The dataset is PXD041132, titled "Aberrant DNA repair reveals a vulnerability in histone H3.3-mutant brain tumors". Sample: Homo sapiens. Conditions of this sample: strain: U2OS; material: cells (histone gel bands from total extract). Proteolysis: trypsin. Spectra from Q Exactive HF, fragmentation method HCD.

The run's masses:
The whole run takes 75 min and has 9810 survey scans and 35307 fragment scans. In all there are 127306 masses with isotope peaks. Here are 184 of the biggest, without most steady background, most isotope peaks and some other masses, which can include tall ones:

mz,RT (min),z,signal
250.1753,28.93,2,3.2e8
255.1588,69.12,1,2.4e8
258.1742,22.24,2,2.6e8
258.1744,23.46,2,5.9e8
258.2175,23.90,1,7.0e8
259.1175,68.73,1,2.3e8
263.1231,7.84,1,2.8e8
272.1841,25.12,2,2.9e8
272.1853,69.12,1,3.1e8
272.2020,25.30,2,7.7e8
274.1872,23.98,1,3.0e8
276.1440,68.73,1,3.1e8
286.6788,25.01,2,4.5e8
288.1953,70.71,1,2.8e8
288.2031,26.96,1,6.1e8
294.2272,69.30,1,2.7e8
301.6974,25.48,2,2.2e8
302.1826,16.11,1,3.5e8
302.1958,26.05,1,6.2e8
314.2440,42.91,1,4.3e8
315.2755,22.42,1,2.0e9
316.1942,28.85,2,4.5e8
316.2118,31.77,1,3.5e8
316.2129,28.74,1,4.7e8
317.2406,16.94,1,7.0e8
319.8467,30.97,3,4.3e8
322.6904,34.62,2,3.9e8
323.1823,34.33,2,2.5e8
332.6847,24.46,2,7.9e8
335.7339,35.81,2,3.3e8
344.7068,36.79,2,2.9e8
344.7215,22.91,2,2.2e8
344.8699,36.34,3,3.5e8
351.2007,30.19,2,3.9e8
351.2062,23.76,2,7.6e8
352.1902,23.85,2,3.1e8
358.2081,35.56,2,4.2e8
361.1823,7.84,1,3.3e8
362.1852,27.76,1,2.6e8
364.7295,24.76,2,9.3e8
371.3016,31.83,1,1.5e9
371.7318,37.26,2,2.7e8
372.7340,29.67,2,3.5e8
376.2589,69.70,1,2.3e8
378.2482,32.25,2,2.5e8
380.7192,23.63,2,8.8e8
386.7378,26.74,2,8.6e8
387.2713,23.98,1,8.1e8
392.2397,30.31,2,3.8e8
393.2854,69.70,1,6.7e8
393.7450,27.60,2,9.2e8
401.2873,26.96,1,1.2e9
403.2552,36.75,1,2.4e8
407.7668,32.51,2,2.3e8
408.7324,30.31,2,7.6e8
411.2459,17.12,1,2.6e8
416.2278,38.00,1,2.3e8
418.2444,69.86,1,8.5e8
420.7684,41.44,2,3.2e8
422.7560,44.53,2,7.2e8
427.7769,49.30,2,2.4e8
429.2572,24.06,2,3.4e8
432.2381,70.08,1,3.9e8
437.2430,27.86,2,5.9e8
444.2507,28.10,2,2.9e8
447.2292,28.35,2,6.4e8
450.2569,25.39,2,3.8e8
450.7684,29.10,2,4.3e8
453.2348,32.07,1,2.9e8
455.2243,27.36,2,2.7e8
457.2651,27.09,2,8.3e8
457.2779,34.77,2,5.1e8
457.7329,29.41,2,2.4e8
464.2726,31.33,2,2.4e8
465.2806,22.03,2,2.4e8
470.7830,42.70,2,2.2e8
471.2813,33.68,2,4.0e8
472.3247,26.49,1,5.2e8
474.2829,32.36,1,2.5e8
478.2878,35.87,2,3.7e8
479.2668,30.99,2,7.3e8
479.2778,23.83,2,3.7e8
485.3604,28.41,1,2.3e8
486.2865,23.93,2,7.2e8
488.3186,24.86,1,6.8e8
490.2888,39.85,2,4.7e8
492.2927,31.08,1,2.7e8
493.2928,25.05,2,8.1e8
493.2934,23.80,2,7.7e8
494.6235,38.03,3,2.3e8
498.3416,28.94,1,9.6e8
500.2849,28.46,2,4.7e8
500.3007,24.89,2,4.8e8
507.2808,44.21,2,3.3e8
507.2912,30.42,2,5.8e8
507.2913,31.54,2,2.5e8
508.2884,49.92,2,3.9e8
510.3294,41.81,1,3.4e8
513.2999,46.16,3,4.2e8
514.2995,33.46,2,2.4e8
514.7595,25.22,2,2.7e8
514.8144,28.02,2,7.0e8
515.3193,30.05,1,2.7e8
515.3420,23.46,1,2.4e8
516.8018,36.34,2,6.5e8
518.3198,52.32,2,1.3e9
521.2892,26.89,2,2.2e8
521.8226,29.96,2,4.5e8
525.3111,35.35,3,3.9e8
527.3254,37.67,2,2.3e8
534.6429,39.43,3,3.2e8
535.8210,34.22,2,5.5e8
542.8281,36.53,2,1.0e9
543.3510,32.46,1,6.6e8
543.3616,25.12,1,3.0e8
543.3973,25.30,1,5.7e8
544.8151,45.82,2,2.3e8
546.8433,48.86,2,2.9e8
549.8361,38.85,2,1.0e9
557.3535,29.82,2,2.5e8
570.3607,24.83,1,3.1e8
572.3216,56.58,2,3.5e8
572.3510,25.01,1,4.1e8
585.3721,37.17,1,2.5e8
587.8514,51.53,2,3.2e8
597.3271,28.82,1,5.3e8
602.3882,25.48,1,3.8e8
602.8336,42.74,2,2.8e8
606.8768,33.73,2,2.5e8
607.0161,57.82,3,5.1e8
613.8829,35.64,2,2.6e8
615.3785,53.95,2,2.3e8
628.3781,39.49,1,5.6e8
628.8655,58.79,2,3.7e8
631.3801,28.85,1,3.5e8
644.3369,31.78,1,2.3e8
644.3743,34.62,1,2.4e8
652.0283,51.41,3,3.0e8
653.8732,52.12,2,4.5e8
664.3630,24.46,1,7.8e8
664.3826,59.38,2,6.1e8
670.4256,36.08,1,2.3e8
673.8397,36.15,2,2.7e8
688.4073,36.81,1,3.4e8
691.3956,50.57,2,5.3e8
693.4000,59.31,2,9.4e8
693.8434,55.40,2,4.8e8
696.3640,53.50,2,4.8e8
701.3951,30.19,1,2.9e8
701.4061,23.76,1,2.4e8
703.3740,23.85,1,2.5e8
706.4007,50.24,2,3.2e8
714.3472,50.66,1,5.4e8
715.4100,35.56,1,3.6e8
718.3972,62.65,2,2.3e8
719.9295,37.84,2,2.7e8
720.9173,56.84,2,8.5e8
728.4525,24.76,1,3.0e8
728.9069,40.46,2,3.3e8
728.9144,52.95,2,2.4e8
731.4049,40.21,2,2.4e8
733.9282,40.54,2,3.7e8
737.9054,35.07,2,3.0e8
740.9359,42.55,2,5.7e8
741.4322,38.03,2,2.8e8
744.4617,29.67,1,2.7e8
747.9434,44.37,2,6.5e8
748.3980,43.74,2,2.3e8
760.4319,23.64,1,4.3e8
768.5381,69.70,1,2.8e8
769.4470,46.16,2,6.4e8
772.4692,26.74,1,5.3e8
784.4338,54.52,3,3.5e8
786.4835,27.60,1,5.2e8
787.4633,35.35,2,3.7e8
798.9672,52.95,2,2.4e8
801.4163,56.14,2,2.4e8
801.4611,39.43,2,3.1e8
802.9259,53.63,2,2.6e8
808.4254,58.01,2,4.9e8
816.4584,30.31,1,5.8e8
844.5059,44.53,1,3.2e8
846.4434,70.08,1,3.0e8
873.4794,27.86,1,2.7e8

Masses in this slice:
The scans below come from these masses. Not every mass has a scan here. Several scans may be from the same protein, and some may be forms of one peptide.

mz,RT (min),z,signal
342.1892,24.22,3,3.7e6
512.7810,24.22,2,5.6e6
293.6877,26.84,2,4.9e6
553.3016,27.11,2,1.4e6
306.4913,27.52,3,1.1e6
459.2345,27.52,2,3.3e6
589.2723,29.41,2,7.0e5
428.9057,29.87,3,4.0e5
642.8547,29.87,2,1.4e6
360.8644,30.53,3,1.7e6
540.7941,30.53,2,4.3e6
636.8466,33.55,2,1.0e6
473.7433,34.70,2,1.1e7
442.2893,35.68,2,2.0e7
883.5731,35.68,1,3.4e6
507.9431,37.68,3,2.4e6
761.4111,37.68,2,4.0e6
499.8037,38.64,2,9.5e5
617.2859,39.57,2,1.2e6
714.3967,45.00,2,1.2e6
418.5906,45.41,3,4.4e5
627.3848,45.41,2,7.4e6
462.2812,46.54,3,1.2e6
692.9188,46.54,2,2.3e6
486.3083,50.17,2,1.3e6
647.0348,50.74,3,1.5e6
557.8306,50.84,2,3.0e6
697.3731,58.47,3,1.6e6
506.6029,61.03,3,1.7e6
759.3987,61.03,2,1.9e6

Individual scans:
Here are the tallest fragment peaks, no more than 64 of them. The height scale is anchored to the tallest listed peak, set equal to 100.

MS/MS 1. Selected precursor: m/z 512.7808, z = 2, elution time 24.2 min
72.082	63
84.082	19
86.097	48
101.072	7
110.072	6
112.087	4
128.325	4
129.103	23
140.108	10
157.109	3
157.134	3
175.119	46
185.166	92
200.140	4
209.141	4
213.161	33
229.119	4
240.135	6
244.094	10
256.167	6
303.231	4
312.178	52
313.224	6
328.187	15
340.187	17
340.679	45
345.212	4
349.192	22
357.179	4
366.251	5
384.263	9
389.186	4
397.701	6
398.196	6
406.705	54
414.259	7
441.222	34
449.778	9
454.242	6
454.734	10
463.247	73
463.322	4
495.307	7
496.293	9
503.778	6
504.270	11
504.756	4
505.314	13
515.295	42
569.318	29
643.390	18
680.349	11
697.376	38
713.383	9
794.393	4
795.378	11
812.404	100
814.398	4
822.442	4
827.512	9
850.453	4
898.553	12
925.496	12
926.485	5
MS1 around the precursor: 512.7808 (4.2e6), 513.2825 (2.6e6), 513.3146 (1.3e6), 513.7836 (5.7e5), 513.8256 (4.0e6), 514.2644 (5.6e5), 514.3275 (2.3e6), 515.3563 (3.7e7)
Candidate peptides:
#1 VLDQKEHR	99%
Source protein: Isoform 3 of Heterogeneous nuclear ribonucleoprotein A/B (HNRNPAB, Q99729-3) (or a close relative)
Identified fragments:
- 812.404: y6
- 185.166: a2
- 463.247: y7^2
- 72.082: imm. V
- 406.705: y6^2
- 312.178: y2
- 86.097: imm. L/I
- 175.119: y1
- 340.679: y5-NH3^2
- 697.376: y5
- 441.222: y3
- 213.161: b2
- 569.318: y4
- 349.192: y5^2
- 84.082: imm. K-NH3
- 340.187: y5-H2O^2
- 328.187: b3
- 925.496: y7
- 504.270: parent-NH3^2
- 680.349: y5-NH3
- 795.378: y6-NH3
- 454.734: y7-NH3^2
- 244.094: internal DQ
- 713.383: b6
- 101.072: imm. Q
- 110.072: imm. H
- 397.701: y6-H2O^2
- 398.196: y6-NH3^2
- 454.242: y7-H2O^2
- 503.778: parent-H2O^2
- 112.087: imm. R-NH3
- 357.179: internal LDQ
- 850.453: b7
- 229.119: internal LD
- 794.393: y6-H2O
- 157.109: y1-H2O

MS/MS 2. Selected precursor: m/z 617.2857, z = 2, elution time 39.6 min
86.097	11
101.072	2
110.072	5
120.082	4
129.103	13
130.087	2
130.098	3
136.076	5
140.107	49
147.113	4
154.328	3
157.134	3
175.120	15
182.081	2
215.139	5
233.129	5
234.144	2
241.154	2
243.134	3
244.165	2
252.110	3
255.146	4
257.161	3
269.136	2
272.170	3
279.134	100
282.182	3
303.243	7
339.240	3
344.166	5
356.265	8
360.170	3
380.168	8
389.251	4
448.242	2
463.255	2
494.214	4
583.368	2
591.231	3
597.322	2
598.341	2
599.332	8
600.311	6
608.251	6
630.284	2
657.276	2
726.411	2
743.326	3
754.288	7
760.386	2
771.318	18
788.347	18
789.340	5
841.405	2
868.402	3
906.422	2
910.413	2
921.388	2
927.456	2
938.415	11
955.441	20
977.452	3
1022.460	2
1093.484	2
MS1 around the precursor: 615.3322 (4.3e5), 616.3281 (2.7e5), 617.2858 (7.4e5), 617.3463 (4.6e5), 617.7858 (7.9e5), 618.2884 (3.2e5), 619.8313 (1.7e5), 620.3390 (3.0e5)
Candidate peptides:
#1 GGHQNNYK[Propionyl]PY	90%
Source protein: Isoform 3 of Heterogeneous nuclear ribonucleoprotein A/B (HNRNPAB, Q99729-3) (or a close relative)
Identified fragments:
- 279.134: y2
- 955.441: b8
- 771.318: b7
- 938.415: b8-NH3
- 380.168: b4
- 754.288: b7-NH3
- 608.251: b6
- 136.076: imm. Y
- 110.072: imm. H
- 494.214: b5
- 282.182: internal K[Propionyl]P
- 743.326: a7
- 591.231: b6-NH3
- 252.110: b3
- 463.255: y3
- 101.072: imm. Q
- 182.081: y1

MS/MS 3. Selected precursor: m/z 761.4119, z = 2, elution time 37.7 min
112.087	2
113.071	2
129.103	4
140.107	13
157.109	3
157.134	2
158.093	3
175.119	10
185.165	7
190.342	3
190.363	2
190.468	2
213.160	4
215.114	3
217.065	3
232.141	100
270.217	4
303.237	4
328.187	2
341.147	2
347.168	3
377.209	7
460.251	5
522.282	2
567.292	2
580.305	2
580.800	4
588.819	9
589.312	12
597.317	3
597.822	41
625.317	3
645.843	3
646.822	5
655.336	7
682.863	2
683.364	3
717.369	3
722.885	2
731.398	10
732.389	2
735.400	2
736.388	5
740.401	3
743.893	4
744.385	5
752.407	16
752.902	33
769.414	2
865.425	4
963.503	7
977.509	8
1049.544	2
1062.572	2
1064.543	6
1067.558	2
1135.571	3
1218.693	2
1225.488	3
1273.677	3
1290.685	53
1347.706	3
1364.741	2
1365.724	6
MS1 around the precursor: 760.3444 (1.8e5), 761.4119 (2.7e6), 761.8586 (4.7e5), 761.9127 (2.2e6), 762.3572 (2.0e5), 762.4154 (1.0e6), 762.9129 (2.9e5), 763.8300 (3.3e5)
Compared with scan 1, this peptide measures about 497.26 Da heavier. Shared peaks include scan 1's b2, b3 and y1. Shifted by that mass, divided by the ion's charge: scan 1's b7 to 1347.706 (b11 here), y5^2 to 597.822 (y9^2 here), y6^2 to 655.336 (y10^2 here).
Candidate peptides:
#1 VLDQK[Propionyl]EHRLDGR	90%
Source protein: Isoform 3 of Heterogeneous nuclear ribonucleoprotein A/B (HNRNPAB, Q99729-3) (or a close relative)
Identified fragments:
- 232.141: y2
- 1290.685: b10
- 597.822: y9^2
- 752.902: parent-NH3^2
- 752.407: parent-H2O^2
- 589.312: y9-NH3^2
- 175.119: y1
- 588.819: y9-H2O^2
- 185.165: a2
- 655.336: y10^2
- 377.209: y6^2
- 646.822: y10-NH3^2
- 736.388: y6-NH3
- 460.251: y4
- 865.425: y7-NH3
- 213.160: b2
- 158.093: y1-NH3
- 347.168: y3
- 157.109: y1-H2O
- 215.114: y2-NH3
- 645.843: b10^2
- 1347.706: b11
- 735.400: y6-H2O
- 1049.544: y8-NH3
- 112.087: imm. R-NH3
- 522.282: internal HRLD
- 769.414: b6
- 1062.572: b8
- 328.187: b3

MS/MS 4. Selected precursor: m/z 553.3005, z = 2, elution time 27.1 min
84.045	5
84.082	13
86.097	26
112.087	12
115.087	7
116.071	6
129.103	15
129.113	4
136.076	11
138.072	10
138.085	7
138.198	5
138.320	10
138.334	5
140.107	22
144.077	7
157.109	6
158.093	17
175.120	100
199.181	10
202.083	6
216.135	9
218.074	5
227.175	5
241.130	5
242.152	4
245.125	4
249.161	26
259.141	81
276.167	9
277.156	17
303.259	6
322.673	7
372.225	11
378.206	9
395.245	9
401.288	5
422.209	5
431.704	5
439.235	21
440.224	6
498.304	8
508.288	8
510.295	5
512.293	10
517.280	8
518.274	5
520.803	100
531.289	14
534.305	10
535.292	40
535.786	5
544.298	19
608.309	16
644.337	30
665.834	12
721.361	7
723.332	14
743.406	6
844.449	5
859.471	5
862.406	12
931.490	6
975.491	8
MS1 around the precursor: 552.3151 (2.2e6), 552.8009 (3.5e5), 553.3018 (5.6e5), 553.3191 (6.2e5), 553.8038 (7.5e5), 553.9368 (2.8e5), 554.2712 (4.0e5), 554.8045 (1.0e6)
Candidate peptides:
#1 ILRDTSGTSR	99%
Source protein: RNA-binding motif, single-stranded-interacting protein 2 (RBMS2, Q15434)
Identified fragments:
- 175.120: y1
- 86.097: imm. L/I
- 544.298: parent-H2O^2
- 158.093: y1-NH3
- 608.309: y6
- 723.332: y7
- 112.087: imm. R-NH3
- 862.406: y8-NH3
- 199.181: a2
- 975.491: y9-NH3
- 498.304: b4
- 157.109: y1-H2O
- 440.224: y8^2
- 931.490: b9
- 743.406: b7
- 431.704: y8-NH3^2
- 227.175: b2
- 844.449: b8
- 245.125: y2-NH3
- 129.113: imm. R

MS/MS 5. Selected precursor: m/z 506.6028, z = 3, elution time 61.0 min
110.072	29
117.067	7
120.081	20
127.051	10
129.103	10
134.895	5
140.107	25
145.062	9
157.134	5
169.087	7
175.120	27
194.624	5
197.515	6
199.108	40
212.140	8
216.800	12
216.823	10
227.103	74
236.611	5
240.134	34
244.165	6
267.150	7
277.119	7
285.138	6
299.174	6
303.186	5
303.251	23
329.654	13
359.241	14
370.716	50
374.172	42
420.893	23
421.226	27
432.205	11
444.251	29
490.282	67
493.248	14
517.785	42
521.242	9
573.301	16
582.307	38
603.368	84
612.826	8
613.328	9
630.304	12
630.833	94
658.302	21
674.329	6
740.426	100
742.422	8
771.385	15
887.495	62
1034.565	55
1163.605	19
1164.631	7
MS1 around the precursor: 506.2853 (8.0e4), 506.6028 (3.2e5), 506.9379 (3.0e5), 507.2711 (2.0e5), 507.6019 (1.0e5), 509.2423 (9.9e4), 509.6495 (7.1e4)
Candidate peptides:
#1 GSIPEFFHIMK[Propionyl]R	90%
Source protein: L-aminoadipate-semialdehyde dehydrogenase-phosphopantetheinyl transferase (AASDHPPT, Q9NRN7)
Identified fragments:
- 740.426: y5
- 630.833: y9^2
- 603.368: y4
- 227.103: internal PE
- 490.282: y3
- 887.495: y6
- 1034.565: y7
- 370.716: y5^2
- 374.172: internal PEF
- 517.785: y7^2
- 199.108: internal PE-CO
- 582.307: y8^2
- 240.134: b3-H2O
- 110.072: imm. H
- 444.251: y6^2
- 175.120: y1
- 421.226: y9^3 isotope
- 420.893: y9^3
- 658.302: internal PEFFH
- 120.081: imm. F
- 1163.605: y8
- 573.301: y8-H2O^2
- 771.385: internal PEFFHI
- 359.241: y2
- 432.205: internal FFH
- 127.051: b2-H2O
- 145.062: b2
- 521.242: internal PEFF
- 277.119: internal EF
- 117.067: a2
- 285.138: internal FH

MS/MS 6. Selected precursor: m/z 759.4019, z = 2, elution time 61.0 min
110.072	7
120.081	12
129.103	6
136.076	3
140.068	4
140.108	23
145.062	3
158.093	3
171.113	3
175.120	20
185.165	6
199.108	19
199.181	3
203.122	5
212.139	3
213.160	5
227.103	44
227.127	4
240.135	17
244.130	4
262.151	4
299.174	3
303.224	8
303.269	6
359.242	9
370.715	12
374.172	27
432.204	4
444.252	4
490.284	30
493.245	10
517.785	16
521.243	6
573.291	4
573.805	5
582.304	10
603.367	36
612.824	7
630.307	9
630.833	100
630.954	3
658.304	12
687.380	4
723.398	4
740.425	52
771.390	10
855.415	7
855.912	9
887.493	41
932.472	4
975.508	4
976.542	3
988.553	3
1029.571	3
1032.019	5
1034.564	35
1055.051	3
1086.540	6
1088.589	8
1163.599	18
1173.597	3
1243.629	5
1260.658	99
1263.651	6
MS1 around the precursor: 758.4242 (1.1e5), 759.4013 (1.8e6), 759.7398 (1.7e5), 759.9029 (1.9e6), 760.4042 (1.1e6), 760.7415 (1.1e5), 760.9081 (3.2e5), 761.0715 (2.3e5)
Same neutral mass as scan 5, at another charge and at about the same time. Recurring here: scan 5's y5, y6, y6^2, y7, y7^2, y8, y8^2 and y9^2.
Candidate peptides:
#1 GSIPEFFHIMK[Propionyl]R	90%
Source protein: L-aminoadipate-semialdehyde dehydrogenase-phosphopantetheinyl transferase (AASDHPPT, Q9NRN7)
Identified fragments:
- 630.833: y9^2
- 1260.658: y9
- 740.425: y5
- 227.103: internal PE
- 887.493: y6
- 603.367: y4
- 1034.564: y7
- 490.284: y3
- 374.172: internal PEF
- 175.120: y1
- 199.108: internal PE-CO
- 1163.599: y8
- 240.135: b3-H2O
- 517.785: y7^2
- 120.081: imm. F
- 658.304: internal PEFFH
- 582.304: y8^2
- 771.390: internal PEFFHI
- 359.242: y2
- 110.072: imm. H
- 521.243: internal PEFF
- 1243.629: y9-NH3
- 432.204: internal FFH
- 687.380: y10^2
- 444.252: y6^2
- 723.398: y5-NH3
- 158.093: y1-NH3
- 145.062: b2

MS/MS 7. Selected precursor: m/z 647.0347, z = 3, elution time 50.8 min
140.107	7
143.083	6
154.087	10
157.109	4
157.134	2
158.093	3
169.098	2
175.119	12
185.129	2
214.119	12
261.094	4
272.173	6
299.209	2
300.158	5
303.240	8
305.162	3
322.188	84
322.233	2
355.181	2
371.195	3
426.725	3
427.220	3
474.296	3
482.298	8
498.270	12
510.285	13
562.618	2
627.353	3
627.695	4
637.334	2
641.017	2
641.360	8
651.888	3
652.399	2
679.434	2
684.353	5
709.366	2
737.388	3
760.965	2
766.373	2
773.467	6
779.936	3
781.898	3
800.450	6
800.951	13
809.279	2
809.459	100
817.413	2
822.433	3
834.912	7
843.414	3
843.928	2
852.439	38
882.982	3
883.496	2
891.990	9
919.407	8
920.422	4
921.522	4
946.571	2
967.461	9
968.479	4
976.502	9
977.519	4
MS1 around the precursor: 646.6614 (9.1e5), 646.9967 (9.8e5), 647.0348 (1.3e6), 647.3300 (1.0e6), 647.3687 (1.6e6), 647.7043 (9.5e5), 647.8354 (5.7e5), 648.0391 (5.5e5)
Candidate peptides:
#1 RPIK[Propionyl]GAAGRPLELSDFR	40%
Source protein: Lamina-associated polypeptide 2, isoforms beta/gamma (TMPO, P42167), if the peptide is right
Identified fragments:
- 809.459: b15^2
- 322.188: y2
- 800.951: b15-NH3^2
- 175.119: y1
- 976.502: y8
- 891.990: y16^2
- 641.360: parent-NH3^3
- 482.298: b9^2
- 143.083: internal AA
- 800.450: b15-H2O^2
- 157.109: y1-H2O
- 305.162: y2-NH3
- 158.093: y1-NH3
- 882.982: b16^2
- 651.888: b12^2
- 883.496: y16-NH3^2
- 946.571: b9-NH3
- 637.334: y5
- 766.373: y6
- 679.434: b6

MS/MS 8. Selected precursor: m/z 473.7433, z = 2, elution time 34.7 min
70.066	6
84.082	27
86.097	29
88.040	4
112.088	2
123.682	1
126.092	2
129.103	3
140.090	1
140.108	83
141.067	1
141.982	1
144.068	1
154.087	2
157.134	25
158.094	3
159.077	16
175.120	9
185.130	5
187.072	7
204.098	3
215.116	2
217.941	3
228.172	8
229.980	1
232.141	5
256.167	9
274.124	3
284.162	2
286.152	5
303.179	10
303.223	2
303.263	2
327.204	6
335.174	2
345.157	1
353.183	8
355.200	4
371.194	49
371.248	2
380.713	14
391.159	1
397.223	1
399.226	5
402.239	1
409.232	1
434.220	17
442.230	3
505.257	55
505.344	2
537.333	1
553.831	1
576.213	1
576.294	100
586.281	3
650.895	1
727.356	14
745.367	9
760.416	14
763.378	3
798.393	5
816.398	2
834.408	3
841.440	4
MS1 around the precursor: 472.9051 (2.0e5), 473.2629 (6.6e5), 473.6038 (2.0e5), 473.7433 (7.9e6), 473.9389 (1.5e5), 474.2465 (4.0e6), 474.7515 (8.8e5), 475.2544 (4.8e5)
Candidate peptides:
#1 DAK[Propionyl]AAMAGR	90%
Source protein: L-aminoadipate-semialdehyde dehydrogenase-phosphopantetheinyl transferase (AASDHPPT, Q9NRN7)
Identified fragments:
- 576.294: y6
- 505.257: y5
- 371.194: b3
- 434.220: y4
- 159.077: a2
- 380.713: y7^2
- 760.416: y7
- 303.179: y3
- 175.120: y1
- 256.167: internal AK[Propionyl]
- 353.183: b3-H2O
- 228.172: internal AK[Propionyl]-CO
- 187.072: b2
- 327.204: internal AK[Propionyl]A
- 286.152: y3-NH3
- 232.141: y2
- 88.040: a1
- 158.094: y1-NH3
- 442.230: b4
- 274.124: internal AAM
- 215.116: y2-NH3
- 112.088: imm. R-NH3

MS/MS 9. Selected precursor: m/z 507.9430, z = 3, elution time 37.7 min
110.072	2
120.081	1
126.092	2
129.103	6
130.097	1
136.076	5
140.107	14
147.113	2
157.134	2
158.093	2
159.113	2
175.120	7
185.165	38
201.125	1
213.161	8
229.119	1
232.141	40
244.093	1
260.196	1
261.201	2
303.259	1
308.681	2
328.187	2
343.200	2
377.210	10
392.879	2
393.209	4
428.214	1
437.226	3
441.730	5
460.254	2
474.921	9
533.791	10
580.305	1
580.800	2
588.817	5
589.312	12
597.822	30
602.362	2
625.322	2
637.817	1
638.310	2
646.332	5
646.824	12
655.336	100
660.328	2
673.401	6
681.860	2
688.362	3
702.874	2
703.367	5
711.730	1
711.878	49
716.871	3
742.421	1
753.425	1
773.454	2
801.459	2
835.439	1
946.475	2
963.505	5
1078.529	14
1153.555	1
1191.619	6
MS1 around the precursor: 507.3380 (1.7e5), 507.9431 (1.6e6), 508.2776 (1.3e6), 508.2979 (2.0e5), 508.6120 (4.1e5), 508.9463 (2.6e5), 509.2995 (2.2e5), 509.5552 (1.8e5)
Same neutral mass as scan 3, at another charge and at about the same time. Recurring here: that scan's b2, b3, y1, y2, y4, y6^2, y9^2 and y10^2.
Candidate peptides:
#1 VLDQK[Propionyl]EHRLDGR	90%
Source protein: Isoform 3 of Heterogeneous nuclear ribonucleoprotein A/B (HNRNPAB, Q99729-3) (or a close relative)
Identified fragments:
- 655.336: y10^2
- 711.878: y11^2
- 232.141: y2
- 185.165: a2
- 597.822: y9^2
- 646.824: y10-NH3^2
- 589.312: y9-NH3^2
- 377.210: y6^2
- 533.791: y8^2
- 474.921: y11^3
- 213.161: b2
- 175.120: y1
- 646.332: y10-H2O^2
- 588.817: y9-H2O^2
- 441.730: y7^2
- 703.367: y11-NH3^2
- 437.226: y10^3
- 702.874: y11-H2O^2
- 328.187: b3
- 308.681: y5^2
- 460.254: y4
- 110.072: imm. H
- 158.093: y1-NH3
- 244.093: internal DQ
- 229.119: internal LD
- 428.214: internal DQK[Propionyl]
- 201.125: internal LD-CO

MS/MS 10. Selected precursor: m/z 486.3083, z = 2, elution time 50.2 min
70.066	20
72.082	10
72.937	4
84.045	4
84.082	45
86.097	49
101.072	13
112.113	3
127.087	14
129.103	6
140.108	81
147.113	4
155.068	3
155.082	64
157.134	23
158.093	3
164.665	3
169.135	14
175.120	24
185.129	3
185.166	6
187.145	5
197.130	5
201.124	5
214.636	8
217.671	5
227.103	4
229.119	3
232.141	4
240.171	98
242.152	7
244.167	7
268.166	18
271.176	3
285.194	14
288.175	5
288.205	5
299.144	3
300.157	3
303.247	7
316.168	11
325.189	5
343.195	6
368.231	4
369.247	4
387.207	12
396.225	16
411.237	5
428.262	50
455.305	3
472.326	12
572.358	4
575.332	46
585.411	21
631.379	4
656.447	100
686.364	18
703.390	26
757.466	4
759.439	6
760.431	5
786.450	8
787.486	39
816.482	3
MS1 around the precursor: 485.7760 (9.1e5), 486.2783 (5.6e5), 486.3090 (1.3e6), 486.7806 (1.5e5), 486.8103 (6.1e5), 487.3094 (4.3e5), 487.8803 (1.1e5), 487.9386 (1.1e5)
Candidate peptides:
#1 K[Propionyl]MAIK[Propionyl]LR	70%
#2 [Propionyl]-KMAIK[Propionyl]LR	15%
The fragments leave the site open.
Source protein: Pleiotropic regulator 1 (PLRG1, O43660) (or a close relative)
Identified fragments (first sequence):
- 656.447: y5
- 86.097: imm. L/I
- 787.486: y6
- 175.120: y1
- 157.134: a1
- 585.411: y4
- 387.207: b3
- 472.326: y3
- 316.168: b2
- 288.205: y2
- 288.175: a2
- 158.093: y1-NH3
- 271.176: y2-NH3
- 299.144: b2-NH3

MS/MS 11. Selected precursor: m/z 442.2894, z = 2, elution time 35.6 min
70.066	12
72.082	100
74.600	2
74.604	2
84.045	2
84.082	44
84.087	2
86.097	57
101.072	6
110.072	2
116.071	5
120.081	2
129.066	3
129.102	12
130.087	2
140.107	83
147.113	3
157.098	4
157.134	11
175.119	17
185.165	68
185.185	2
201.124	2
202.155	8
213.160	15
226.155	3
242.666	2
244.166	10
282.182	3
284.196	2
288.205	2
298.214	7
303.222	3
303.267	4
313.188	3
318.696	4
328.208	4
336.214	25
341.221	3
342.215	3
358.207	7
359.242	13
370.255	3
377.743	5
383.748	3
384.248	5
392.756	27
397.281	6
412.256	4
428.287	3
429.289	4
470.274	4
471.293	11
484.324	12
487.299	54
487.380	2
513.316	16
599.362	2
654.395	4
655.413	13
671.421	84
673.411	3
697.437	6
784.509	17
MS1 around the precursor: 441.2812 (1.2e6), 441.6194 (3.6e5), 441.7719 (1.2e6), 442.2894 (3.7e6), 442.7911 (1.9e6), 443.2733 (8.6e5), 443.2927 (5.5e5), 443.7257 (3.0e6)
Candidate peptides:
#1 VLAIQK[Propionyl]R	90%
Source protein: Trafficking protein particle complex subunit 9 (TRAPPC9, Q96Q05)
Identified fragments:
- 72.082: imm. V
- 671.421: y5
- 185.165: a2
- 86.097: imm. L/I
- 487.299: y3
- 392.756: y6^2
- 336.214: y5^2
- 784.509: y6
- 175.119: y1
- 213.160: b2
- 359.242: y2
- 298.214: internal LAI
- 397.281: b4
- 101.072: imm. Q
- 470.274: y3-NH3
- 654.395: y5-NH3
- 313.188: internal QK[Propionyl]
- 342.215: y2-NH3
- 284.196: b3
- 84.045: imm. Q-NH3

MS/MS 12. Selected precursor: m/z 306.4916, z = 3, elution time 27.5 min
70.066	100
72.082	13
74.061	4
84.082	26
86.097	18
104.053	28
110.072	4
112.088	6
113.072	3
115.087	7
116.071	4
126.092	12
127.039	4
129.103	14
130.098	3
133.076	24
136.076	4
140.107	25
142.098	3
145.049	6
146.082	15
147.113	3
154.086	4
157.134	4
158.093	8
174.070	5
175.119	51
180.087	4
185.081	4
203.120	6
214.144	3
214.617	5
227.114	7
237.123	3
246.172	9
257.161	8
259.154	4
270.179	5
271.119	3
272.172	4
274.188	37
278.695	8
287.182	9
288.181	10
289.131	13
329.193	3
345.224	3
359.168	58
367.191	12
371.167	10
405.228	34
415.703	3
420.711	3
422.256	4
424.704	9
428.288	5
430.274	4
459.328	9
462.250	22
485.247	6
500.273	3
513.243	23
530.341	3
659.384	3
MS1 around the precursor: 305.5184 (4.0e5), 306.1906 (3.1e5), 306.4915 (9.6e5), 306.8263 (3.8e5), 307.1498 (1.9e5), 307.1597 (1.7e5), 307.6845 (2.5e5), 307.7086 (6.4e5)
Candidate peptides:
#1 SRDPGMVR	99%
Source protein: DNA replication licensing factor MCM7 (MCM7, P33993)
Identified fragments:
- 70.066: imm. P
- 359.168: b3
- 175.119: y1
- 274.188: y2
- 405.228: y3
- 104.053: imm. M
- 513.243: b5
- 462.250: y4
- 72.082: imm. V
- 158.093: y1-NH3
- 257.161: y2-NH3
- 227.114: b2-NH3
- 203.120: y3^2
- 112.088: imm. R-NH3
- 485.247: a5
- 180.087: b3^2

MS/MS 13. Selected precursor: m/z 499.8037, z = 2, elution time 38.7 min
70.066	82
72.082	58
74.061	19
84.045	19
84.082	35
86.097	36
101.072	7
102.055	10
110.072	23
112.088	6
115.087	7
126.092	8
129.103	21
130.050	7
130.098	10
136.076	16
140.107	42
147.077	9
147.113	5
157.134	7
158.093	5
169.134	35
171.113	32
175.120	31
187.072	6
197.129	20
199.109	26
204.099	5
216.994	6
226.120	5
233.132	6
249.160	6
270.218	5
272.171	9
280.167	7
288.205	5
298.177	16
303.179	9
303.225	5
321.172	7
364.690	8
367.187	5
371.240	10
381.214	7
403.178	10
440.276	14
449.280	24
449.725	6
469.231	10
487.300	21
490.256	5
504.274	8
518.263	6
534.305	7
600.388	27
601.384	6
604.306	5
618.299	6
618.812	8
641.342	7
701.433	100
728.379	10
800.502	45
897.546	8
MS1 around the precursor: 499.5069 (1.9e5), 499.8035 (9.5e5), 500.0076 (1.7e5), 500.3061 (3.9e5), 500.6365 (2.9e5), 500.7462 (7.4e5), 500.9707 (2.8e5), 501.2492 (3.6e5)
Candidate peptides:
#1 TPVTLK[Propionyl]QR	90%
Source protein: Lamina-associated polypeptide 2, isoforms beta/gamma (TMPO, P42167)
Identified fragments:
- 701.433: y5
- 70.066: imm. P
- 72.082: imm. V
- 800.502: y6
- 86.097: imm. L/I
- 169.134: internal PV-CO
- 171.113: a2
- 175.120: y1
- 600.388: y4
- 199.109: b2
- 449.280: y7^2
- 487.300: y3
- 197.129: internal PV
- 84.045: imm. Q-NH3
- 74.061: a1
- 298.177: b3
- 440.276: y7-H2O^2
- 303.179: y2
- 897.546: y7
- 101.072: imm. Q
- 381.214: b4-H2O
- 280.167: b3-H2O
- 112.088: imm. R-NH3
- 158.093: y1-NH3

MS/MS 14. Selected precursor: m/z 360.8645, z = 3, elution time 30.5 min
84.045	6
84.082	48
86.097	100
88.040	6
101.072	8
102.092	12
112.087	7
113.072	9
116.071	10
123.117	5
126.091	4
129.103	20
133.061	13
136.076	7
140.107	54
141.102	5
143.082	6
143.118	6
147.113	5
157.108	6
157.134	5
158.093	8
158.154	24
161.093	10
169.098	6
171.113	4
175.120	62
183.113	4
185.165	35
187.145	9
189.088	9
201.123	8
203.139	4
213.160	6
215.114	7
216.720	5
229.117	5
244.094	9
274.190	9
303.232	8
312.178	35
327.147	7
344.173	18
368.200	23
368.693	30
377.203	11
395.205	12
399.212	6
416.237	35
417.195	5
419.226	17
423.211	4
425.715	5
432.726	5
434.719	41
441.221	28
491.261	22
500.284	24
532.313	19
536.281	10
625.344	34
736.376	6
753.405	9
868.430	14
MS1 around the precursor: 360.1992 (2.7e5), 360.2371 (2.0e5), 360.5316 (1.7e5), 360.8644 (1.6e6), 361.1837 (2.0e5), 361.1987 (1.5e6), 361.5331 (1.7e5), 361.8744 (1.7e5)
Against scan 1, this peptide measures about 56.02 Da heavier. The peaks in common include scan 1's b2, y1, y2 and y3. Moved by the same mass, divided by the ion's charge: that scan's y4 to 625.344, y5 to 753.405, y5^2 to 377.203, y6 to 868.430, y6^2 to 434.719.
Candidate peptides:
#1 VLDQK[Propionyl]EHR	90%
Source protein: Isoform 3 of Heterogeneous nuclear ribonucleoprotein A/B (HNRNPAB, Q99729-3) (or a close relative)
Identified fragments:
- 86.097: imm. L/I
- 175.120: y1
- 434.719: y6^2
- 185.165: a2
- 312.178: y2
- 625.344: y4
- 368.693: y5-NH3^2
- 441.221: y3
- 368.200: y5-H2O^2
- 491.261: y7^2
- 868.430: y6
- 377.203: y5^2
- 244.094: internal DQ
- 753.405: y5
- 158.093: y1-NH3
- 101.072: imm. Q
- 201.123: internal LD-CO
- 112.087: imm. R-NH3
- 736.376: y5-NH3
- 84.045: imm. E-H2O
- 213.160: b2
- 157.108: y1-H2O
- 88.040: imm. D
- 425.715: y6-H2O^2
- 229.117: internal LD
- 423.211: y3-H2O

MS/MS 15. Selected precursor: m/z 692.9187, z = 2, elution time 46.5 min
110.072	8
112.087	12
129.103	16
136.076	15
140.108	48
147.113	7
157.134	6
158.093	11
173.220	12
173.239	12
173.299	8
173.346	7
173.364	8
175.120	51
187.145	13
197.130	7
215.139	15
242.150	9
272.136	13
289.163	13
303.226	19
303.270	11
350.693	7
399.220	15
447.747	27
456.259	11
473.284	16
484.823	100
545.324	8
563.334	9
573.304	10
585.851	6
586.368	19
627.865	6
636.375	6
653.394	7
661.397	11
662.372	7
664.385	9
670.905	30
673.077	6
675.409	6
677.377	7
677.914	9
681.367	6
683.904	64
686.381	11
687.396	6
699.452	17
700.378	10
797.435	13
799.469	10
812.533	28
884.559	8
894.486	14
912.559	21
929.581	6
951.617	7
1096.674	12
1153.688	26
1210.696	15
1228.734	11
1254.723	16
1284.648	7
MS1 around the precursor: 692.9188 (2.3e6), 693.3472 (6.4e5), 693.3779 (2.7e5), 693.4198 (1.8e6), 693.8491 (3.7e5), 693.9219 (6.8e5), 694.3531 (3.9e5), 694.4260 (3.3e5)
Candidate peptides:
#1 ITSDRLLIK[Propionyl]GGR	90%
Source protein: Dihydropyrimidinase-related protein 1 (CRMP1, Q14194) (or a close relative)
Identified fragments:
- 484.823: y8^2
- 175.120: y1
- 812.533: y7
- 1153.688: b10
- 912.559: b8
- 586.368: y5
- 699.452: y6
- 473.284: y4
- 1254.723: y11-NH3
- 215.139: b2
- 272.136: y3-NH3
- 289.163: y3
- 187.145: a2
- 112.087: imm. R-NH3
- 1096.674: b9
- 158.093: y1-NH3
- 456.259: y4-NH3
- 686.381: b6
- 573.304: b5
- 799.469: b7
- 242.150: internal K[Propionyl]G
- 884.559: a8
- 951.617: y8-NH3
- 197.130: b2-H2O
- 627.865: y11-NH3^2
- 585.851: y10^2
- 636.375: y11^2

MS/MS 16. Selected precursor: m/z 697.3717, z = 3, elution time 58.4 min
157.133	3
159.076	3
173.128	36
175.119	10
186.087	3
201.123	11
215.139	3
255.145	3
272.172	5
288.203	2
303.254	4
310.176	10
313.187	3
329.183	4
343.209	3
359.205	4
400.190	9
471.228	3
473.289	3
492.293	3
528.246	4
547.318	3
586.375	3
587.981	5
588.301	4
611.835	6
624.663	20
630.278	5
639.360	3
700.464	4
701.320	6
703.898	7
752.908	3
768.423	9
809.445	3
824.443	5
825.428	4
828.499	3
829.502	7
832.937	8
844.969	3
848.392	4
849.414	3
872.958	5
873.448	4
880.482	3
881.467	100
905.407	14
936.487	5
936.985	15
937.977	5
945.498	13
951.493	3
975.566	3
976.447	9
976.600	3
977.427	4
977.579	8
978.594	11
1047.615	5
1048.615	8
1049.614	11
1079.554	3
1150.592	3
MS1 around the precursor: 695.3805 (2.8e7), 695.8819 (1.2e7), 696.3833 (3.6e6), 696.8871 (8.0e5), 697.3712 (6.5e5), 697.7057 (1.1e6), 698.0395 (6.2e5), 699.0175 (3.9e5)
Candidate peptides:
#1 SIQPEEK[Propionyl]ERIGQFVFAR	90%
Source protein: L-aminoadipate-semialdehyde dehydrogenase-phosphopantetheinyl transferase (AASDHPPT, Q9NRN7)
Identified fragments:
- 881.467: y14^2
- 173.128: a2
- 936.985: y15-NH3^2
- 945.498: y15^2
- 201.123: b2
- 175.119: y1
- 768.423: y12^2
- 832.937: y13^2
- 703.898: y11^2
- 611.835: y10^2
- 587.981: y14^3
- 936.487: y15-H2O^2
- 872.958: y14-NH3^2
- 824.443: y7
- 329.183: b3
- 547.318: y9^2
- 186.087: internal GQ
- 492.293: y4
- 639.360: y5

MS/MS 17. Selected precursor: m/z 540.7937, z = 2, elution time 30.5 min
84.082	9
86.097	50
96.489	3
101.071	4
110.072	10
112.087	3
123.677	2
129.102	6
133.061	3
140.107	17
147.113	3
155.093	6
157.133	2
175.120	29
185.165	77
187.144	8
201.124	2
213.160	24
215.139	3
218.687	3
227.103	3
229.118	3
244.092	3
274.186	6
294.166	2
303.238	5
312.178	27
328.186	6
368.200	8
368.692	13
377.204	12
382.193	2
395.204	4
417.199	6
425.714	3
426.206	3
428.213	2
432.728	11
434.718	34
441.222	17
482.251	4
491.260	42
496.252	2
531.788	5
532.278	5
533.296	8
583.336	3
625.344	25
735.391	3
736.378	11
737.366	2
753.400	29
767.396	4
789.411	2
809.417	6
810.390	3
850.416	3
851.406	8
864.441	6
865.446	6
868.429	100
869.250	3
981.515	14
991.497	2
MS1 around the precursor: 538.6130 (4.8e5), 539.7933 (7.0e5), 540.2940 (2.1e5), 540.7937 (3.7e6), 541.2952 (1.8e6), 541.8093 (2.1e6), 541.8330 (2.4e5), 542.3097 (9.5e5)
The same neutral mass as scan 14, in a different charge state and at about the same time. Shared peaks include that scan's y2, y3, y4, y5, y5^2, y6, y6^2 and y7^2.
Candidate peptides:
#1 VLDQK[Propionyl]EHR	90%
Source protein: Isoform 3 of Heterogeneous nuclear ribonucleoprotein A/B (HNRNPAB, Q99729-3) (or a close relative)
Identified fragments:
- 868.429: y6
- 185.165: a2
- 86.097: imm. L/I
- 491.260: y7^2
- 434.718: y6^2
- 175.120: y1
- 753.400: y5
- 312.178: y2
- 625.344: y4
- 213.160: b2
- 441.222: y3
- 981.515: y7
- 368.692: y5-NH3^2
- 377.204: y5^2
- 736.378: y5-NH3
- 110.072: imm. H
- 851.406: y6-NH3
- 368.200: y5-H2O^2
- 328.186: b3
- 531.788: parent-H2O^2
- 532.278: parent-NH3^2
- 482.251: y7-H2O^2
- 101.071: imm. Q
- 735.391: y5-H2O
- 850.416: y6-H2O
- 244.092: internal DQ
- 426.206: y6-NH3^2
- 425.714: y6-H2O^2
- 112.087: imm. R-NH3
- 229.118: internal LD
- 294.166: y2-H2O
- 201.124: internal LD-CO
- 428.213: internal DQK[Propionyl]

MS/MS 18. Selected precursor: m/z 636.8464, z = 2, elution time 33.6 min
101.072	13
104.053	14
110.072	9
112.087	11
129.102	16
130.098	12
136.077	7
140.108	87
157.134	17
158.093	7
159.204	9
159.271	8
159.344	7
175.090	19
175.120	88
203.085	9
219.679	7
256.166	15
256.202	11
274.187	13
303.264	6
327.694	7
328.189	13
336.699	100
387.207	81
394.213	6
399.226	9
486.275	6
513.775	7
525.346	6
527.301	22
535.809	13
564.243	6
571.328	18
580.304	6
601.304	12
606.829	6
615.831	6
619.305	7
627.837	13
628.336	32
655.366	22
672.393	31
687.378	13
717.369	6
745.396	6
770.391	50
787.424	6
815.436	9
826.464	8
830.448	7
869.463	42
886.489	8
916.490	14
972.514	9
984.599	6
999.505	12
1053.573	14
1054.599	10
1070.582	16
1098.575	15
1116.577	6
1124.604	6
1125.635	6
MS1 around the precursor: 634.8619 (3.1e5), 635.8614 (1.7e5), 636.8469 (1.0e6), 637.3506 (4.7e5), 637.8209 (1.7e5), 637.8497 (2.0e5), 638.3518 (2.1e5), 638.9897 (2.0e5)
Candidate peptides:
#1 MAK[Propionyl]VDQNRVR	90%
Source protein: Nuclear pore complex protein Nup155 (NUP155, O75694)
Identified fragments:
- 336.699: y5^2
- 175.120: y1
- 387.207: b3
- 770.391: y6-NH3
- 869.463: y7-NH3
- 628.336: parent-NH3^2
- 672.393: y5
- 655.366: y5-NH3
- 175.090: a2
- 571.328: y9^2
- 1070.582: a9
- 256.166: internal AK[Propionyl]
- 1098.575: b9
- 104.053: imm. M
- 627.837: parent-H2O^2
- 535.809: y8^2
- 101.072: imm. Q
- 274.187: y2
- 328.189: y5-NH3^2
- 999.505: b8
- 601.304: b5
- 112.087: imm. R-NH3
- 203.085: b2
- 399.226: internal K[Propionyl]VD
- 886.489: y7
- 158.093: y1-NH3
- 787.424: y6
- 394.213: y6^2
- 486.275: b4

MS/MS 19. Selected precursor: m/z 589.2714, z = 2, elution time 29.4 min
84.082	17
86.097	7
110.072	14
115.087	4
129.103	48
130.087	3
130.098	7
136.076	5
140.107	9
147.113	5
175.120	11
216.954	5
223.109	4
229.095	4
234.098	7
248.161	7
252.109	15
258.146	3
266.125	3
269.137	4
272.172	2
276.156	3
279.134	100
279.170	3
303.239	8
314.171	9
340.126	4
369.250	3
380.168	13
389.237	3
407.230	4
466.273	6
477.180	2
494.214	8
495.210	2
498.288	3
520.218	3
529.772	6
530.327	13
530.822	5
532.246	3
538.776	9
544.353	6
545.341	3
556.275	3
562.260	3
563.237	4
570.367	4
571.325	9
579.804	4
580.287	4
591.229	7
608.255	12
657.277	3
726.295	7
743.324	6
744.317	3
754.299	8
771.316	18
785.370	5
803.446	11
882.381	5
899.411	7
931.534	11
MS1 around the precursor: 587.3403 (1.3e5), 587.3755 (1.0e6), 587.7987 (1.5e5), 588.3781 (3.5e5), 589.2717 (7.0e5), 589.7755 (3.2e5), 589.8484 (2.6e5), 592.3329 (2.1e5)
Compared with scan 2, the neutral mass is about 56.03 Da lighter. The peaks in common include that scan's b3, b4, b5, b6, b7 and y2. Moved by the same mass: scan 2's b8 to 899.411, y3 to 407.230.
Candidate peptides:
#1 GGHQNNYKPY	99%
Source protein: Isoform 3 of Heterogeneous nuclear ribonucleoprotein A/B (HNRNPAB, Q99729-3) (or a close relative)
Identified fragments:
- 279.134: y2
- 771.316: b7
- 84.082: imm. K-NH3
- 252.109: b3
- 110.072: imm. H
- 380.168: b4
- 608.255: b6
- 754.299: b7-NH3
- 494.214: b5
- 591.229: b6-NH3
- 234.098: b3-H2O
- 899.411: b8
- 743.324: a7
- 882.381: b8-NH3
- 136.076: imm. Y
- 407.230: y3
- 229.095: internal NN
- 520.218: internal QNNY
- 266.125: internal HQ
- 532.246: y8^2
- 477.180: b5-NH3

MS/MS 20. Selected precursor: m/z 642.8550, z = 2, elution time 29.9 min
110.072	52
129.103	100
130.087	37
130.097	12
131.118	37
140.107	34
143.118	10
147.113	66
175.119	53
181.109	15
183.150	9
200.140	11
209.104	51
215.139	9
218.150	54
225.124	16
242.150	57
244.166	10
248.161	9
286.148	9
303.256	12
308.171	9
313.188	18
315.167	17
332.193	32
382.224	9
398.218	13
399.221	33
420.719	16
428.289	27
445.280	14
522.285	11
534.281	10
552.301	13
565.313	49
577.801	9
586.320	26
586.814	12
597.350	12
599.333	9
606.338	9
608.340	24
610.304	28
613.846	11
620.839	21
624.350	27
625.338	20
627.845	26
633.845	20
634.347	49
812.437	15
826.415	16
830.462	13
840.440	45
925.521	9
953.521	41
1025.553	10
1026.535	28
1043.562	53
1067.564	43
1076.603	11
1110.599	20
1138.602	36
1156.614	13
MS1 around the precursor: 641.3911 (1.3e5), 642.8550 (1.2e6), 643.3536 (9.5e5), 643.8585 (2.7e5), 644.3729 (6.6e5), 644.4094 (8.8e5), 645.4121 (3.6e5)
Candidate peptides:
#1 LQAQRNELNAK	99%
Source protein: 26S proteasome regulatory subunit 8 (PSMC5, P62195)
Identified fragments:
- 129.103: y1-H2O
- 147.113: y1
- 242.150: b2
- 218.150: y2
- 1043.562: y9
- 634.347: parent-NH3^2
- 840.440: b7
- 1067.564: b9
- 953.521: b8
- 130.087: y1-NH3
- 1138.602: b10
- 332.193: y3
- 1026.535: y9-NH3
- 586.320: y10^2
- 633.845: parent-H2O^2
- 1110.599: a10
- 313.188: b3
- 315.167: y3-NH3
- 420.719: b7^2
- 225.124: b2-NH3
- 812.437: a7
- 445.280: y4
- 597.350: b5
- 522.285: y9^2
- 200.140: y2-H2O
- 534.281: b9^2
- 1025.553: y9-H2O
- 577.801: y10-NH3^2
- 925.521: a8

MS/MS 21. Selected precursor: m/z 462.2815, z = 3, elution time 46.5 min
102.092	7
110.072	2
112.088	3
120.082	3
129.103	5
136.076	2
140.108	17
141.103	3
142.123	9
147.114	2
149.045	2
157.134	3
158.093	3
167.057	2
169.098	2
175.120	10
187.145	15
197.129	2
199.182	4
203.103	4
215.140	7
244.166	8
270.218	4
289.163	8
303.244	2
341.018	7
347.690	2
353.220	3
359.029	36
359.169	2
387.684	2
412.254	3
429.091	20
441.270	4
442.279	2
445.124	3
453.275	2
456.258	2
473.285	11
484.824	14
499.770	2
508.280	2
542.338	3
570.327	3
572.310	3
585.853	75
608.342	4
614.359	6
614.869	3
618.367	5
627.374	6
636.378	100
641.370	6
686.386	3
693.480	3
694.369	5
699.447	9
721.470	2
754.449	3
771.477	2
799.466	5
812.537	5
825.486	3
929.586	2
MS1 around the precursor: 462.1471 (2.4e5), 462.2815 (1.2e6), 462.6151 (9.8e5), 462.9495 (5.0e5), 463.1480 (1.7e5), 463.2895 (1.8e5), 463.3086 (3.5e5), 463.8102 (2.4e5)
Same neutral mass as scan 15, at another charge and at about the same time. The peaks in common include scan 15's y1, y3, y4, y6, y7, y8^2, y10^2 and y11^2.
Candidate peptides:
#1 ITSDRLLIK[Propionyl]GGR	90%
Source protein: Dihydropyrimidinase-related protein 1 (CRMP1, Q14194) (or a close relative)
Identified fragments:
- 636.378: y11^2
- 585.853: y10^2
- 187.145: a2
- 484.824: y8^2
- 473.285: y4
- 175.120: y1
- 699.447: y6
- 289.163: y3
- 215.140: b2
- 627.374: y11-H2O^2
- 812.537: y7
- 799.466: b7
- 542.338: y9^2
- 686.386: b6
- 158.093: y1-NH3
- 112.088: imm. R-NH3
- 412.254: internal IK[Propionyl]GG
- 197.129: b2-H2O
- 771.477: a7
- 359.169: internal SDR
- 456.258: y4-NH3

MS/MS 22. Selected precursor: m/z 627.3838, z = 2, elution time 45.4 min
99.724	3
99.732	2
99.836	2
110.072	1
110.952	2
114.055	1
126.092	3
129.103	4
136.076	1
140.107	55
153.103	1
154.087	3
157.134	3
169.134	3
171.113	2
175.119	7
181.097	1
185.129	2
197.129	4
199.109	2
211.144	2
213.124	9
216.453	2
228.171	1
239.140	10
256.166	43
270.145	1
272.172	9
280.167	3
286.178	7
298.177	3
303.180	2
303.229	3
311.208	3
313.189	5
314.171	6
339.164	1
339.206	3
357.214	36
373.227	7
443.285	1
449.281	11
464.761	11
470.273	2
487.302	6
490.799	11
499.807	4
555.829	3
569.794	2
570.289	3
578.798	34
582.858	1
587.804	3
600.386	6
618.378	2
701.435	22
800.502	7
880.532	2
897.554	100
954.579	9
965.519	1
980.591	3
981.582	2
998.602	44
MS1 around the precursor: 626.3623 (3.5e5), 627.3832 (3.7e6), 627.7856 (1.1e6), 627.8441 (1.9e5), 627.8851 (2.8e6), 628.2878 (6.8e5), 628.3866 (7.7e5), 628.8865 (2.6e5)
Against scan 13, the neutral mass is about 255.16 Da heavier. Shared peaks include that scan's y1, y2, y3, y4, y5, y6, y7 and y7^2.
Candidate peptides:
#1 AK[Propionyl]TPVTLK[Propionyl]QR	90%
Source protein: Lamina-associated polypeptide 2, isoforms beta/gamma (TMPO, P42167)
Identified fragments:
- 897.554: y7
- 998.602: y8
- 256.166: b2
- 357.214: b3
- 701.435: y5
- 490.799: y8-H2O^2
- 449.281: y7^2
- 239.140: b2-NH3
- 800.502: y6
- 286.178: internal K[Propionyl]T
- 175.119: y1
- 600.386: y4
- 487.302: y3
- 313.189: internal K[Propionyl]Q
- 499.807: y8^2
- 197.129: internal PV
- 339.206: b3-H2O
- 169.134: internal PV-CO
- 280.167: internal TPV-H2O
- 980.591: y8-H2O
- 298.177: internal TPV
- 303.180: y2
- 618.378: parent-H2O^2
- 880.532: y7-NH3
- 981.582: y8-NH3
- 199.109: internal TP
- 470.273: y3-NH3
- 171.113: internal TP-CO
- 228.171: a2
- 582.858: y9-H2O^2
- 181.097: internal TP-H2O

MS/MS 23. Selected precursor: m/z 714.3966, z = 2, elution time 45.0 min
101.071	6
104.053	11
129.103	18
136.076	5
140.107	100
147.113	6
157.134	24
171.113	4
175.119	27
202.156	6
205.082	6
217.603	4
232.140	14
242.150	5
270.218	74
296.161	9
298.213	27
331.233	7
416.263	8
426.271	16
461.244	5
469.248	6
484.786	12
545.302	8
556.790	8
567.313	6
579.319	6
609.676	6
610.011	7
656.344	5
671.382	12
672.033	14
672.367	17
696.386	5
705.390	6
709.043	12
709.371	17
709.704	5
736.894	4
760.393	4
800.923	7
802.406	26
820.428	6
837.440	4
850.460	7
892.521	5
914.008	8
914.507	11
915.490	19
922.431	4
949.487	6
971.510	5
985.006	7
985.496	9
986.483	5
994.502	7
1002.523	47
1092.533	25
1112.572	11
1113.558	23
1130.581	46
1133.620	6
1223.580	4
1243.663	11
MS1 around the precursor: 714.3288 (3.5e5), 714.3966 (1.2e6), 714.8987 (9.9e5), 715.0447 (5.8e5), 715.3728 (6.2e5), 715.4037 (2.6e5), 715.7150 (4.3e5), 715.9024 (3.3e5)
Candidate peptides:
#1 K[Propionyl]LQSLEQEK[Propionyl]GR	90%
Source protein: Neurabin-2 (PPP1R9B, Q96SB3)
Identified fragments:
- 270.218: a2
- 1002.523: y8
- 1130.581: y9
- 175.119: y1
- 298.213: b2
- 802.406: y6
- 157.134: a1
- 1113.558: y9-NH3
- 915.490: y7
- 426.271: b3
- 232.140: y2
- 1243.663: y10
- 1112.572: y9-H2O
- 985.496: y8-NH3
- 556.790: y9-H2O^2
- 416.263: y3
- 545.302: y4
- 705.390: parent-H2O^2
- 101.071: imm. Q
- 242.150: internal LQ

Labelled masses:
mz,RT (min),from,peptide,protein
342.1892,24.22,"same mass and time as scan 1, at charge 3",VLDQKEHR,HNRNPAB (or a close relative)
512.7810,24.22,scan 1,VLDQKEHR,HNRNPAB (or a close relative)
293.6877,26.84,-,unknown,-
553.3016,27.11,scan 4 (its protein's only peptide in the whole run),ILRDTSGTSR,RBMS2 (rests on one peptide)
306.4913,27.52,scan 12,SRDPGMVR,MCM7
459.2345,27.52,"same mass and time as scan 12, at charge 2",SRDPGMVR,MCM7
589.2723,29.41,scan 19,GGHQNNYKPY,HNRNPAB (or a close relative)
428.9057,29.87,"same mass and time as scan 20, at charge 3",LQAQRNELNAK,PSMC5
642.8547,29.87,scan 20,LQAQRNELNAK,PSMC5
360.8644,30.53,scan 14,VLDQK[Propionyl]EHR,HNRNPAB (or a close relative)
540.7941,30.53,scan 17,VLDQK[Propionyl]EHR,HNRNPAB (or a close relative)
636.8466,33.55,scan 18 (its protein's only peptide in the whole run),MAK[Propionyl]VDQNRVR,NUP155 (rests on one peptide)
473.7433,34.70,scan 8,DAK[Propionyl]AAMAGR,AASDHPPT
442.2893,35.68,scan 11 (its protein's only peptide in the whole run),VLAIQK[Propionyl]R,TRAPPC9 (rests on one peptide)
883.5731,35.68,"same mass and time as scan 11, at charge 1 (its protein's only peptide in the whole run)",VLAIQK[Propionyl]R,TRAPPC9 (rests on one peptide)
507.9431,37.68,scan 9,VLDQK[Propionyl]EHRLDGR,HNRNPAB (or a close relative)
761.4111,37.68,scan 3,VLDQK[Propionyl]EHRLDGR,HNRNPAB (or a close relative)
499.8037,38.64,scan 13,TPVTLK[Propionyl]QR,TMPO
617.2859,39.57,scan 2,GGHQNNYK[Propionyl]PY,HNRNPAB (or a close relative)
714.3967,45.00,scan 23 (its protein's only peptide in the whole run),K[Propionyl]LQSLEQEK[Propionyl]GR,PPP1R9B (rests on one peptide)
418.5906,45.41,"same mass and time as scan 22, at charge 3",AK[Propionyl]TPVTLK[Propionyl]QR,TMPO
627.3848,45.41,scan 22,AK[Propionyl]TPVTLK[Propionyl]QR,TMPO
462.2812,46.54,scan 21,ITSDRLLIK[Propionyl]GGR,CRMP1 (or a close relative)
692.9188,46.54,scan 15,ITSDRLLIK[Propionyl]GGR,CRMP1 (or a close relative)
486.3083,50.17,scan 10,K[Propionyl]MAIK[Propionyl]LR (site uncertain),PLRG1 (or a close relative)
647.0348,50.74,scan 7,RPIK[Propionyl]GAAGRPLELSDFR (only a guess),"TMPO, if the peptide is right"
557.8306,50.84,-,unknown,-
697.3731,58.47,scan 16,SIQPEEK[Propionyl]ERIGQFVFAR,AASDHPPT
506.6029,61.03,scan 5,GSIPEFFHIMK[Propionyl]R,AASDHPPT
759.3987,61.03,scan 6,GSIPEFFHIMK[Propionyl]R,AASDHPPT

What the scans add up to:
- Scans 1, 2, 3, 9, 14, 17 and 19: 3 peptides of Isoform 3 of Heterogeneous nuclear ribonucleoprotein A/B (HNRNPAB, Q99729-3). These scans cover residues 127-138 and 276-285 of its 285 residues. Each could also come from a close relative.
- Scans 5, 6, 8 and 16: 3 peptides of L-aminoadipate-semialdehyde dehydrogenase-phosphopantetheinyl transferase (AASDHPPT, Q9NRN7). These scans cover residues 39-64 and 139-150 of its 309 residues.
- Scans 13 and 22: 2 peptides of Lamina-associated polypeptide 2, isoforms beta/gamma (TMPO, P42167). These scans cover residues 206-215 of its 454 residues. Scan 7 may belong here too.